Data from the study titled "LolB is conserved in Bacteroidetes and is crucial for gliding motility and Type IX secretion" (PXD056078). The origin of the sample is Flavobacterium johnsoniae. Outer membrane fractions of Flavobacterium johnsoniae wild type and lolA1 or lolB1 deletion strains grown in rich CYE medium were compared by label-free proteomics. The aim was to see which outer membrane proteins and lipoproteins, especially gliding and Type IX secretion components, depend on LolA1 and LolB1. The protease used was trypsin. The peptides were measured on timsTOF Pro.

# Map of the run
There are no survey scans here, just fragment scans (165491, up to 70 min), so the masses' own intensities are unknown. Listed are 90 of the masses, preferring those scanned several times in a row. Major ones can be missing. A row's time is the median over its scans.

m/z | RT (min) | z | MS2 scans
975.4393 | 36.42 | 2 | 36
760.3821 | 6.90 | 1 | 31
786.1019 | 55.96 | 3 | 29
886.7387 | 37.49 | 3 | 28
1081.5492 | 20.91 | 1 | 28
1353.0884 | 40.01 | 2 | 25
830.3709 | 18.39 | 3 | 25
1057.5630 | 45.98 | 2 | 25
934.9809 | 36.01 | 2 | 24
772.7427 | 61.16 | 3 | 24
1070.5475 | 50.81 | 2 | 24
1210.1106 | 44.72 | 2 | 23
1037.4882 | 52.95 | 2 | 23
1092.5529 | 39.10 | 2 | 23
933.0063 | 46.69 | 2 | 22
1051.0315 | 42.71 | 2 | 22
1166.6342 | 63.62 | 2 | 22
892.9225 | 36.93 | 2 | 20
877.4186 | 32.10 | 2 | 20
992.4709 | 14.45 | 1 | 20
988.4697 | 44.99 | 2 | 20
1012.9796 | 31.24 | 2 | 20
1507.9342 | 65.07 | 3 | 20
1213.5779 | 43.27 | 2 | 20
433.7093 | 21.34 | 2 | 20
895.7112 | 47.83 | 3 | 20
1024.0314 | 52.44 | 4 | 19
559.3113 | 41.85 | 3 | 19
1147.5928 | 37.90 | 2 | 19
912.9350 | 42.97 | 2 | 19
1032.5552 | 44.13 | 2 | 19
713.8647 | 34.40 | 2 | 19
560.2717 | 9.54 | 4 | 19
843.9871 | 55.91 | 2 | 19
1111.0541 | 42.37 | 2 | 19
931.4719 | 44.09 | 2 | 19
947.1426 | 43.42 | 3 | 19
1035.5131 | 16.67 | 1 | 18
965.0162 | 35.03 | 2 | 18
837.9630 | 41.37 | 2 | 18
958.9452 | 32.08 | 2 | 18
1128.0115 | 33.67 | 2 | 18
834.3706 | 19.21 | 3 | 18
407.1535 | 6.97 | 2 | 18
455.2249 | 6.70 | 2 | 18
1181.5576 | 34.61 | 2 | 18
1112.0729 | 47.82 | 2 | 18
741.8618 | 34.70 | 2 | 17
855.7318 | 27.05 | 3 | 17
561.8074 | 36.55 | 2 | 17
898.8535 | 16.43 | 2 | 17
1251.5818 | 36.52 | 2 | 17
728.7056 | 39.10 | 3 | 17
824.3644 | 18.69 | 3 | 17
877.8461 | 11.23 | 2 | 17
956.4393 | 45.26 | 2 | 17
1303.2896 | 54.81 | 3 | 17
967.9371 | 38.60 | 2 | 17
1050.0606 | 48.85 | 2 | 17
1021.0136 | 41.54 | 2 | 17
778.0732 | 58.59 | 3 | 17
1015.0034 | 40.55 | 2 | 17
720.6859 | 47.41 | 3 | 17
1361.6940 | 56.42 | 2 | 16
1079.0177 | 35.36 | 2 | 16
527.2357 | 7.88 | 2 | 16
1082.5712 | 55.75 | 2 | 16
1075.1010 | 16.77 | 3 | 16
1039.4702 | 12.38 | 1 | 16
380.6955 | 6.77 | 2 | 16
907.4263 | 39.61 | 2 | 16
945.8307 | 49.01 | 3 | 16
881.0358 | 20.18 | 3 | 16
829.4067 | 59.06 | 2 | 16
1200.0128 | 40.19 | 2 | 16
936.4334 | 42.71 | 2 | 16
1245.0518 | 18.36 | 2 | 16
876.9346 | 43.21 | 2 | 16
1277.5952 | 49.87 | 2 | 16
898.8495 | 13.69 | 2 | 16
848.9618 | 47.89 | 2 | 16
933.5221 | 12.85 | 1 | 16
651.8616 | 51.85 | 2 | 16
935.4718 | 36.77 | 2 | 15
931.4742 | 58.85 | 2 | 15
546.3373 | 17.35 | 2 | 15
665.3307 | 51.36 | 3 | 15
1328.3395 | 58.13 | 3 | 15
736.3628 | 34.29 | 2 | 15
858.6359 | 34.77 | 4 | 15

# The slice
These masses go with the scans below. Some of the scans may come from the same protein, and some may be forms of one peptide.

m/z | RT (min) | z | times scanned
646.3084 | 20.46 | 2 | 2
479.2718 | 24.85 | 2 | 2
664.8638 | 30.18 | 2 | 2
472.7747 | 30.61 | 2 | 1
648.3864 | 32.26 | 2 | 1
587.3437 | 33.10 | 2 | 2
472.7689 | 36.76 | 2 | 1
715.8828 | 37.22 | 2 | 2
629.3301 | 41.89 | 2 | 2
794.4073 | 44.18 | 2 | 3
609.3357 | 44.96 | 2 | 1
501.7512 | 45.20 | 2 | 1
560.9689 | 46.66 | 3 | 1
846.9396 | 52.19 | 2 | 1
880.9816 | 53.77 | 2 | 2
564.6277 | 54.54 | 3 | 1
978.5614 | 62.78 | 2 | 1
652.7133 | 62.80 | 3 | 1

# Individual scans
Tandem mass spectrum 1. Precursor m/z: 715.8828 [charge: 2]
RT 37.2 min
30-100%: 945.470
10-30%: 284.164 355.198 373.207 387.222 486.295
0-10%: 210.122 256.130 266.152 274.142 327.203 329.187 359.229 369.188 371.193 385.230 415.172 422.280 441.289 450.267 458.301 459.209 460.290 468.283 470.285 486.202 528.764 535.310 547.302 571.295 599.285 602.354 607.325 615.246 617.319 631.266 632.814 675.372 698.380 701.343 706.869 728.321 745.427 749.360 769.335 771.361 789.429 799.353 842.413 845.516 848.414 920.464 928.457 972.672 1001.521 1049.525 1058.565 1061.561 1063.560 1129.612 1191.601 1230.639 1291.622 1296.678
Ion assignments: 602.354 -> y6 | 848.414 -> y8 +MD | 945.470 -> y9 +P | 1058.565 -> y10 +I | 1129.612 -> y11 +A | 1230.639 -> y12 +T | 373.207 -> b4 | 486.295 -> b5 +I | 329.187 -> y3-H2O | 928.457 -> y9-NH3 | 284.164 -> b3-H2O | 355.198 -> b4-H2O | 468.283 -> b5-H2O | 458.301 -> a5 | 706.869 -> parent-H2O++ | 256.130 -> int TTA-H2O | 274.142 -> int TTA | 371.193 -> int DAAL | 387.222 -> int TTAI | 486.202 -> int PMDAA | 599.285 -> int PMDAAL
Interpretation: VTTAIPMDAALEAK (confidence 90%)

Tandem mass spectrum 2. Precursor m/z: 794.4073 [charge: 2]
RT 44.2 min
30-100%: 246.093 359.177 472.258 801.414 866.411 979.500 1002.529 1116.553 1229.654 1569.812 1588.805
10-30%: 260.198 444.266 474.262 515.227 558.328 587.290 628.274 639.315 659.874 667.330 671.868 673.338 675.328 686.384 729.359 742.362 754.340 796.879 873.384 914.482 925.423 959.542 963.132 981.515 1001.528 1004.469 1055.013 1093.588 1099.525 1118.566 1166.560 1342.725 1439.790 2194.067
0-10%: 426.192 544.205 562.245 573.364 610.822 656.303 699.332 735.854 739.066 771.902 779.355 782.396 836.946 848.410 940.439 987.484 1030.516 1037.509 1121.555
Ion assignments: 558.328 -> y5 | 686.384 -> y6 +Q | 801.414 -> y7 +D | 914.482 -> y8 +I | 1001.528 -> y9 +S | 1116.553 -> y10 +D | 1229.654 -> y11 +L | 1342.725 -> y12 +L | 671.868 -> y12++ | 246.093 -> b2 +MN | 359.177 -> b3 +L | 472.258 -> b4 +L | 587.290 -> b5 +D | 656.303 -> b6-H2O | 1099.525 -> b10-H2O | 444.266 -> a4
Interpretation: MNLLDSIDQSNLPK (confidence 99%)

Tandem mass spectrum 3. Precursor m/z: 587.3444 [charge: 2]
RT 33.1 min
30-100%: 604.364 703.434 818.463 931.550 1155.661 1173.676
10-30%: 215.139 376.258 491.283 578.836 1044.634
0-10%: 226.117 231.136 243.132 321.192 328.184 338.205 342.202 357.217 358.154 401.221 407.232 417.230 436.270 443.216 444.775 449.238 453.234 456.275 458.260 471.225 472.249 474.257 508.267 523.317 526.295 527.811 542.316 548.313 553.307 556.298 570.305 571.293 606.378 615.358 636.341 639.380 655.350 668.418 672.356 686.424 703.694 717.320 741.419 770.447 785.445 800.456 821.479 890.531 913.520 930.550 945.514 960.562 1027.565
Ion assignments: 376.258 -> y3 +KTK | 491.283 -> y4 +D | 604.364 -> y5 +I | 703.434 -> y6 +V | 818.463 -> y7 +D | 931.550 -> y8 +L | 1044.634 -> y9 +L | 243.132 -> b2 +EL | 570.305 -> b5 +LDV | 1027.565 -> b9 | 231.136 -> y2-NH3 | 474.257 -> y4-NH3 | 800.456 -> y7-H2O | 401.221 -> y7-NH3++ | 913.520 -> y8-H2O | 338.205 -> b3-H2O | 453.234 -> b4-H2O | 215.139 -> a2 | 542.316 -> a5 | 578.836 -> parent-NH3++ | 1173.676 -> parent | 328.184 -> int LDV | 342.202 -> int LLD | 443.216 -> int DVID | 458.260 -> int IDKT
Interpretation: ELLDVIDKTK (confidence 99%)

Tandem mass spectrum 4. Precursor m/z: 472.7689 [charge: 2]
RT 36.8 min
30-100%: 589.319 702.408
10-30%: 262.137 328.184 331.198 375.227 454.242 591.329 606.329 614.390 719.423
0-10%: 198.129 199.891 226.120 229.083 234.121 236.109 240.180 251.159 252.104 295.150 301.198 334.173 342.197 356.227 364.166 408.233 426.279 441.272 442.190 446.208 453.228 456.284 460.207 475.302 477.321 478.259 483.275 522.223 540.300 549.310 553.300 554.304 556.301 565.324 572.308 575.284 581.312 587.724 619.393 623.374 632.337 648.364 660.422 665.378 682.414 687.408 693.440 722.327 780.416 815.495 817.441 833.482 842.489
Compared with scan 3, the neutral mass is about 229.15 Da lighter. Shifted by that mass: that scan's y4 to 262.137 (y2 here), y7 to 589.319 (y5 here), y8 to 702.408 (y6 here), y9 to 815.495 (y7 here).
Ion assignments: 262.137 -> y2 +DK | 375.227 -> y3 +I | 589.319 -> y5 +DV | 702.408 -> y6 +L | 815.495 -> y7 +L | 356.227 -> b3 +ELL | 456.284 -> y4-H2O | 780.416 -> b7-H2O | 441.272 -> int LLDV
Interpretation: ELLDVIDK (confidence 98%)

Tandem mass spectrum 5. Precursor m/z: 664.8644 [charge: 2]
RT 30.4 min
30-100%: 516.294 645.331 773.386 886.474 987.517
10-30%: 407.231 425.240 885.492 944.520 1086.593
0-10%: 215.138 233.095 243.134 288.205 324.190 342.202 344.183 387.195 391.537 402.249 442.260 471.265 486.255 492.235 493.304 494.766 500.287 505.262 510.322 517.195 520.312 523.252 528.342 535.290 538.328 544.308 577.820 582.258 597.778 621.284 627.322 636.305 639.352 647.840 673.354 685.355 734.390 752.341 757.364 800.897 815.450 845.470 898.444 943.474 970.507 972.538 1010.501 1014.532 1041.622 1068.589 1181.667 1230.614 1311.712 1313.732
Ion assignments: 288.205 -> y2 +IR | 402.249 -> y3 +N | 516.294 -> y4 +N | 645.331 -> y5 +E | 773.386 -> y6 +Q | 387.195 -> y6++ | 886.474 -> y7 +L | 987.517 -> y8 +T | 1086.593 -> y9 +V | 243.134 -> b2 +EL | 342.202 -> b3 +V | 627.322 -> y5-H2O | 970.507 -> y8-NH3 | 1068.589 -> y9-H2O | 535.290 -> y9-NH3++ | 1181.667 -> y10-H2O | 324.190 -> b3-H2O | 425.240 -> b4-H2O | 538.328 -> b5-H2O | 215.138 -> a2
Interpretation: ELVTLQENNIR (confidence 99%)

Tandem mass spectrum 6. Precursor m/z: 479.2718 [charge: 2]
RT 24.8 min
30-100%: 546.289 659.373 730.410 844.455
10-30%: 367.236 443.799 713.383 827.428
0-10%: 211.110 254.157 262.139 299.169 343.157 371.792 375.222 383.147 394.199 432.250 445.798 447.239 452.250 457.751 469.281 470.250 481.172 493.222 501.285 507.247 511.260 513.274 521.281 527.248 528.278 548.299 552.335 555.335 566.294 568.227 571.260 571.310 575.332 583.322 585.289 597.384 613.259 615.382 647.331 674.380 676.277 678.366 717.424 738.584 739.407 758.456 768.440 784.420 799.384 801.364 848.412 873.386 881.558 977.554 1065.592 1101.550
Ion assignments: 262.139 -> y2 +DK | 375.222 -> y3 +L | 546.289 -> y5 +GN | 659.373 -> y6 +I | 730.410 -> y7 +A | 844.455 -> y8 +N | 299.169 -> b3 +LNA | 469.281 -> b5 +IG | 583.322 -> b6 +N | 528.278 -> y5-H2O | 713.383 -> y7-NH3 | 827.428 -> y8-NH3 | 211.110 -> b2-NH3 | 452.250 -> b5-NH3 | 566.294 -> b6-NH3
Interpretation: LNAIGNLDK (confidence 99%)

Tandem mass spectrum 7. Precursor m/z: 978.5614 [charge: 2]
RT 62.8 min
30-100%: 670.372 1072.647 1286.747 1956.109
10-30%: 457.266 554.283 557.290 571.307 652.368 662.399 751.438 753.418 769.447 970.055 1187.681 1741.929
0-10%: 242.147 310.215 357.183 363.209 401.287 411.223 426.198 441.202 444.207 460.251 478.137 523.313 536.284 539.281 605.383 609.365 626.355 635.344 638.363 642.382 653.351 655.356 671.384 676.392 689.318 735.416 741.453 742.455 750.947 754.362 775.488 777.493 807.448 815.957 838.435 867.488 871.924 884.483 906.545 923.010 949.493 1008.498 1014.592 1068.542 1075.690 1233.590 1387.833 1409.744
Ion assignments: 401.287 -> y3 +ILR | 605.383 -> y5 +GF | 662.399 -> y6 +G | 775.488 -> y7 +I | 1072.647 -> y10 +PSI | 1187.681 -> y11 +D | 1286.747 -> y12 +V | 457.266 -> b4 | 571.307 -> b5 +N | 670.372 -> b6 +V | 769.447 -> b7 +V | 884.483 -> b8 +D | 1068.542 -> b10 +PS | 310.215 -> b3-H2O | 554.283 -> b5-NH3 | 652.368 -> b6-H2O | 653.351 -> b6-NH3 | 751.438 -> b7-H2O | 642.382 -> a6 | 741.453 -> a7 | 970.055 -> parent-NH3++ | 1956.109 -> parent | 411.223 -> int VVDP
Interpretation: ITIENVVDPSIIGGFILR (confidence 99%)

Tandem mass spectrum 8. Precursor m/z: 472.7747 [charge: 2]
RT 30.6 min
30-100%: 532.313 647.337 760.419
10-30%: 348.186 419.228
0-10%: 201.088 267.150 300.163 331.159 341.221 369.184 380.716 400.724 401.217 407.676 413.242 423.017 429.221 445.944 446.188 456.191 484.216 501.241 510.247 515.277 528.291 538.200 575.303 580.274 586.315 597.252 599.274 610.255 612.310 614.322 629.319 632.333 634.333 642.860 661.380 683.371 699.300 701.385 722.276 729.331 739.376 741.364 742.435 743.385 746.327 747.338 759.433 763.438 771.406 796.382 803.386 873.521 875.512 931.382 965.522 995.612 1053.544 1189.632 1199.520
Ion assignments: 348.186 -> y3 +NSK | 419.228 -> y4 +A | 532.313 -> y5 +L | 647.337 -> y6 +D | 760.419 -> y7 +L | 380.716 -> y7++ | 873.521 -> y8 +I | 413.242 -> b4 | 331.159 -> y3-NH3 | 401.217 -> y4-H2O | 515.277 -> y5-NH3 | 629.319 -> y6-H2O | 743.385 -> y7-NH3
Interpretation: AILDLANSK (confidence 99%)

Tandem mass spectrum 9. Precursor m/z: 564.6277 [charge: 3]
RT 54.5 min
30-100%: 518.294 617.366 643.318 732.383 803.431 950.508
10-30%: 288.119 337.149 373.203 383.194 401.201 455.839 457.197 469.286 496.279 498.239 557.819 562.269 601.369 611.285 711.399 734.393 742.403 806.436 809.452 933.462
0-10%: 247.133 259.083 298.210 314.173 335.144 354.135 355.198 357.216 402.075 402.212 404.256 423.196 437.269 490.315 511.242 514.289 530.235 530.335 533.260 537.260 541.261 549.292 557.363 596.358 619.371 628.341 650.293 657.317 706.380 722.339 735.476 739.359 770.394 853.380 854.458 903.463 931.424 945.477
Ion assignments: 404.256 -> y4 | 518.294 -> y5 +N | 617.366 -> y6 +V | 732.383 -> y7 +D | 803.431 -> y8 +A | 402.212 -> y8++ | 950.508 -> y9 +F | 288.119 -> b3 +ESA | 401.201 -> b4 +L | 514.289 -> b5 +L | 643.318 -> b6 +E | 742.403 -> b7 +V | 933.462 -> y9-NH3 | 383.194 -> b4-H2O | 496.279 -> b5-H2O
Interpretation: ESALLEVFADVNGVTK (confidence 90%)

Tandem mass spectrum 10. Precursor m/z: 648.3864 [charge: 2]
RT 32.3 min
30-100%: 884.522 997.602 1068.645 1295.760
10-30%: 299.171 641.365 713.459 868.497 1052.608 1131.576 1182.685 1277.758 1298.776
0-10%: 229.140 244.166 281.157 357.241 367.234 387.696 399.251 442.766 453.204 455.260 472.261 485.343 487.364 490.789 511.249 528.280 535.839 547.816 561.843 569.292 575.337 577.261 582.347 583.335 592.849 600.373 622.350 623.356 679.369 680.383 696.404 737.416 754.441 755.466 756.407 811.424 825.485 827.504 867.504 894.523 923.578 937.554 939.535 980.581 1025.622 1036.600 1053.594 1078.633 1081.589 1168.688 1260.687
Relative to scan 6, this peptide measures about 338.23 Da heavier. Recurring here: that scan's b3. Moved by the same mass: scan 6's y2 to 600.373 (y5 here), y3 to 713.459 (y6 here), y5 to 884.522 (y8 here), y6 to 997.602 (y9 here), y7 to 1068.645 (y10 here).
Ion assignments: 244.166 -> y2 +PK | 485.343 -> y4 +KL | 600.373 -> y5 +D | 713.459 -> y6 +L | 827.504 -> y7 +N | 884.522 -> y8 +G | 442.766 -> y8++ | 997.602 -> y9 +I | 1068.645 -> y10 +A | 1182.685 -> y11 +N | 299.171 -> b3 +LNA | 696.404 -> b7 | 811.424 -> b8 +D | 939.535 -> b9 +K | 1052.608 -> b10 +L | 575.337 -> b11++ +P | 583.335 -> y5-NH3 | 867.504 -> y8-NH3 | 980.581 -> y9-NH3 | 490.789 -> y9-NH3++ | 281.157 -> b3-H2O | 679.369 -> b7-NH3
Interpretation: LNAIGNLDKLPK (confidence 99%)

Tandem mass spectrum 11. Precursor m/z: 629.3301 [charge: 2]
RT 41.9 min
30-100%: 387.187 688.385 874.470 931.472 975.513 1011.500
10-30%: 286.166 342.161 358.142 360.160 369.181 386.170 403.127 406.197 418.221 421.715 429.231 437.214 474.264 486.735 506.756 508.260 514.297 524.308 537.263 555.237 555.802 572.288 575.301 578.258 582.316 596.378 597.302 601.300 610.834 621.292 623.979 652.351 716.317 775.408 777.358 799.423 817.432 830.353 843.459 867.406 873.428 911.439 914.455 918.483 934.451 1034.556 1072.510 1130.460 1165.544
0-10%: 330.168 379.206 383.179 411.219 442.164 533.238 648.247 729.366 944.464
Ion assignments: 411.219 -> y3 +YTK | 524.308 -> y4 +L | 652.351 -> y5 +Q | 799.423 -> y6 +F | 914.455 -> y7 +D | 1011.500 -> y8 +P | 555.802 -> y9++ +V
Interpretation: FVPDFQLYTK (confidence 99%)

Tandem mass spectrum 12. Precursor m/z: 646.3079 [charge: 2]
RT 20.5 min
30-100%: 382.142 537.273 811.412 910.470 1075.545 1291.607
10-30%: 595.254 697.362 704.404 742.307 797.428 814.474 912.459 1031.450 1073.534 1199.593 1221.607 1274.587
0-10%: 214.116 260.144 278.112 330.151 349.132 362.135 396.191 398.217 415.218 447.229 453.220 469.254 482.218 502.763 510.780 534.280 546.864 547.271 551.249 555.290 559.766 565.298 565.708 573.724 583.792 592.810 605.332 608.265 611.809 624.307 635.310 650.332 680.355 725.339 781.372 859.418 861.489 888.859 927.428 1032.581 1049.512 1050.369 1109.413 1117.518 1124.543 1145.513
Ion assignments: 398.217 -> y3 +HNK | 469.254 -> y4 +A | 697.362 -> y6 +DL | 811.412 -> y7 +N | 910.470 -> y8 +V | 1073.534 -> y9 +Y | 537.273 -> y9++ | 382.142 -> b3 +SMY | 595.254 -> b5 +VN | 1031.450 -> b9 | 1145.513 -> b10 +N | 565.298 -> y5-NH3 | 447.229 -> y8-NH3++ | 1291.607 -> parent
Interpretation: SMYVNDLAHNK (confidence 99%)

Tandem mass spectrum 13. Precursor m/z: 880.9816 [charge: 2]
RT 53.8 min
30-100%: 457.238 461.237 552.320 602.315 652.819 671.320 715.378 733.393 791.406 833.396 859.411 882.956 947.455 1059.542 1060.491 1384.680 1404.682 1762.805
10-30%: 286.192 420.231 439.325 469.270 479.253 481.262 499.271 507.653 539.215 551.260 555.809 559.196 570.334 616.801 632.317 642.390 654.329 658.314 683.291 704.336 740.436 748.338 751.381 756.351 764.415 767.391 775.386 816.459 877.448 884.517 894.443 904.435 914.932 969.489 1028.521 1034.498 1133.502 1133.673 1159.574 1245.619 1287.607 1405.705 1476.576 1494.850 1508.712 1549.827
Ion assignments: none
Interpretation: no reliable match

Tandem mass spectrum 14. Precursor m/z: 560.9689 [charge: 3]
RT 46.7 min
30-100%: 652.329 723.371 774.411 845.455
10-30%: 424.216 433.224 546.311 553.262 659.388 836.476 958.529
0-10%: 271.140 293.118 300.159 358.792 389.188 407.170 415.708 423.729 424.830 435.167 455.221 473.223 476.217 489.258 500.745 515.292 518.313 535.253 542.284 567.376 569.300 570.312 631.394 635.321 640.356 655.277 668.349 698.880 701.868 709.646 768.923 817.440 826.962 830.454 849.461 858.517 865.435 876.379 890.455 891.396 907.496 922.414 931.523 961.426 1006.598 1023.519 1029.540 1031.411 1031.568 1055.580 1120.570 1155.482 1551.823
Ion assignments: 424.216 -> y3 +YNK | 553.262 -> y4 +E | 652.329 -> y5 +V | 723.371 -> y6 +A | 907.496 -> y8 +AI | 433.224 -> b3 +RFE | 546.311 -> b4 +I | 659.388 -> b5 +L | 774.411 -> b6 +D | 845.455 -> b7 +A | 958.529 -> b8 +I | 515.292 -> b9++ +A | 535.253 -> y4-H2O | 890.455 -> y8-NH3 | 701.868 -> b12-H2O++ | 518.313 -> a4 | 631.394 -> a5
Interpretation: RFEILDAIAVEYNK (confidence 99%)

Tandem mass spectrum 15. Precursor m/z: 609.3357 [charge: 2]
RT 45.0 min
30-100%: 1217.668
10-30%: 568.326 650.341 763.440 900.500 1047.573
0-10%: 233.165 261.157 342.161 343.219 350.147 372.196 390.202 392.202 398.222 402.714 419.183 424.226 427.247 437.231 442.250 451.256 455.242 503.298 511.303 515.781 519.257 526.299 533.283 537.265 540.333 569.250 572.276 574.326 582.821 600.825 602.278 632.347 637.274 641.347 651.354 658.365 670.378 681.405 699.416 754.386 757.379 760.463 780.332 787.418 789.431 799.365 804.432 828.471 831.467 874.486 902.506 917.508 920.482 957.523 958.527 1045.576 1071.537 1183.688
Ion assignments: 261.157 -> y2 +NK | 390.202 -> y3 +E | 537.265 -> y4 +F | 650.341 -> y5 +L | 763.440 -> y6 +L | 900.500 -> y7 +H | 1047.573 -> y8 +F | 455.242 -> b4 | 568.326 -> b5 +L | 681.405 -> b6 +L | 828.471 -> b7 +F | 957.523 -> b8 +E | 519.257 -> y4-H2O | 632.347 -> y5-H2O | 515.781 -> y8-NH3++ | 437.231 -> b4-H2O | 427.247 -> a4 | 540.333 -> a5 | 600.825 -> parent-NH3++ | 1217.668 -> parent | 398.222 -> int LFH | 511.303 -> int LFHL
Interpretation: GLFHLLFENK (confidence 99%)

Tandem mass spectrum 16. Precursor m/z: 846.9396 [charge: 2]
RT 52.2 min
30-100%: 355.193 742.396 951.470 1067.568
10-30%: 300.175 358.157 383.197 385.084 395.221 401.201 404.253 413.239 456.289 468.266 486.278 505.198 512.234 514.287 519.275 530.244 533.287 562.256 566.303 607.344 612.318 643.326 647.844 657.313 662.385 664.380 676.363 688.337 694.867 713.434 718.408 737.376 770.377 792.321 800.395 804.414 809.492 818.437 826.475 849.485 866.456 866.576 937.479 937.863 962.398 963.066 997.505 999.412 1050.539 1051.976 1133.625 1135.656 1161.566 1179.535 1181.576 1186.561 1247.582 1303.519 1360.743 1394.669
Relative to scan 9, this peptide measures about 1.00 Da heavier. Recurring here: that scan's b4, b5, b6, b7 and y4.
Ion assignments: 404.253 -> y4 | 519.275 -> y5 +N(+0.98) | 804.414 -> y8 +ADV | 951.470 -> y9 +F | 1050.539 -> y10 +V | 401.201 -> b4 | 514.287 -> b5 +L | 643.326 -> b6 +E | 742.396 -> b7 +V | 1161.566 -> y11-H2O | 694.867 -> y13-NH3++ | 383.197 -> b4-H2O
Interpretation: ESALLEVFADVN(+0.98)GVTK (confidence 80%)

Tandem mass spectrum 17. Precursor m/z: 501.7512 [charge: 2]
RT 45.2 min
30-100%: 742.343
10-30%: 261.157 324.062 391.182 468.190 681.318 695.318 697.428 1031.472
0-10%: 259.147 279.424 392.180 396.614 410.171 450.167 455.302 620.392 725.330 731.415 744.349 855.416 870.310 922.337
Ion assignments: 391.182 -> y3 +DEK | 742.343 -> y6 +GFF | 855.416 -> y7 +L | 261.157 -> b2 +FL | 410.171 -> int FFD
Interpretation: FLGFFDEK (confidence 90%)

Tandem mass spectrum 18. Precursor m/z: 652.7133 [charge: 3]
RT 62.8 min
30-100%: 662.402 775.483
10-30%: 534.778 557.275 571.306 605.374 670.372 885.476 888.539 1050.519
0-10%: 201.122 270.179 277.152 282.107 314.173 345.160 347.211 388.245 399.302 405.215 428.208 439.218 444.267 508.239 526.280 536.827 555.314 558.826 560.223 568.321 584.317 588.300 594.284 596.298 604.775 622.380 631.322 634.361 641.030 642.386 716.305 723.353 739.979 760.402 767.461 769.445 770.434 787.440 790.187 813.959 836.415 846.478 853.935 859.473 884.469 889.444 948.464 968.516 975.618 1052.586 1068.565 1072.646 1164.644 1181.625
The same neutral mass as scan 7, at another charge and at about the same time. The peaks in common include that scan's b6, b7, b8, b10, y5, y6, y7 and y10.
Ion assignments: 605.374 -> y5 | 662.402 -> y6 +G | 775.483 -> y7 +I | 388.245 -> y7++ | 1072.646 -> y10 +PSI | 536.827 -> y10++ | 571.306 -> b5 | 670.372 -> b6 +V | 769.445 -> b7 +V | 884.469 -> b8 +D | 1068.565 -> b10 +PS | 1181.625 -> b11 +I | 201.122 -> int SI
Interpretation: ITIENVVDPSIIGGFILR (confidence 99%)

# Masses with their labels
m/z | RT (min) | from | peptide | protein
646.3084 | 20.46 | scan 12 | SMYVNDLAHNK | Undecaprenyl-phosphate galactose phosphotransferase/putative colanic acid biosysnthesis UDP-glucose lipid carrier transferase (A0A1M5JL24)
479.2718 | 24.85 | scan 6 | LNAIGNLDK | Isoprenyl transferase (A5FJ91)
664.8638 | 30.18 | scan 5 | ELVTLQENNIR | Isoprenyl transferase (A5FJ91)
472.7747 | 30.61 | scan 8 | AILDLANSK | atpH
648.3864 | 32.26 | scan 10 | LNAIGNLDKLPK | Isoprenyl transferase (A5FJ91)
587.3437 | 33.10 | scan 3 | ELLDVIDKTK | Isoprenyl transferase (A5FJ91)
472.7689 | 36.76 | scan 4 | ELLDVIDK | Isoprenyl transferase (A5FJ91)
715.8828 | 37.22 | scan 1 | VTTAIPMDAALEAK | atpH
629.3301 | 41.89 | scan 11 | FVPDFQLYTK | Undecaprenyl-phosphate galactose phosphotransferase/putative colanic acid biosysnthesis UDP-glucose lipid carrier transferase (A0A1M5JL24)
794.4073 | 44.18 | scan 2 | MNLLDSIDQSNLPK | Isoprenyl transferase (A5FJ91)
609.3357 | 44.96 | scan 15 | GLFHLLFENK | atpH
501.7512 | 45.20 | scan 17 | FLGFFDEK | Undecaprenyl-phosphate galactose phosphotransferase/putative colanic acid biosysnthesis UDP-glucose lipid carrier transferase (A0A1M5JL24)
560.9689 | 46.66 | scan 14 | RFEILDAIAVEYNK | atpH
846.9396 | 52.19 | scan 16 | ESALLEVFADVN(+0.98)GVTK (uncertain) | atpH, if the peptide is right
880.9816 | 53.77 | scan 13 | unlabelled | -
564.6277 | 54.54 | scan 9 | ESALLEVFADVNGVTK | atpH
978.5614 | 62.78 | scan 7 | ITIENVVDPSIIGGFILR | atpH
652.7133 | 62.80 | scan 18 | ITIENVVDPSIIGGFILR | atpH

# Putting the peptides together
- Scans 1, 7, 8, 9, 14, 15 and 18: 6 peptides of ATP synthase subunit delta (atpH, A5FL33). These scans cover residues 13-21, 59-98, 111-124 and 137-154 of its 177 residues. Scan 16 may belong here too.
- Scans 2, 3, 4, 5, 6 and 10: 6 peptides of Isoprenyl transferase (Fjoh_1691, A5FJ91). These scans cover residues 1-14, 91-113 and 118-127 of its 246 residues.
- Scans 11, 12 and 17: 3 peptides of Undecaprenyl-phosphate galactose phosphotransferase/putative colanic acid biosysnthesis UDP-glucose lipid carrier transferase (SAMN05444388_102575, A0A1M5JL24). These scans cover residues 176-183, 239-248 and 335-345 of its 470 residues.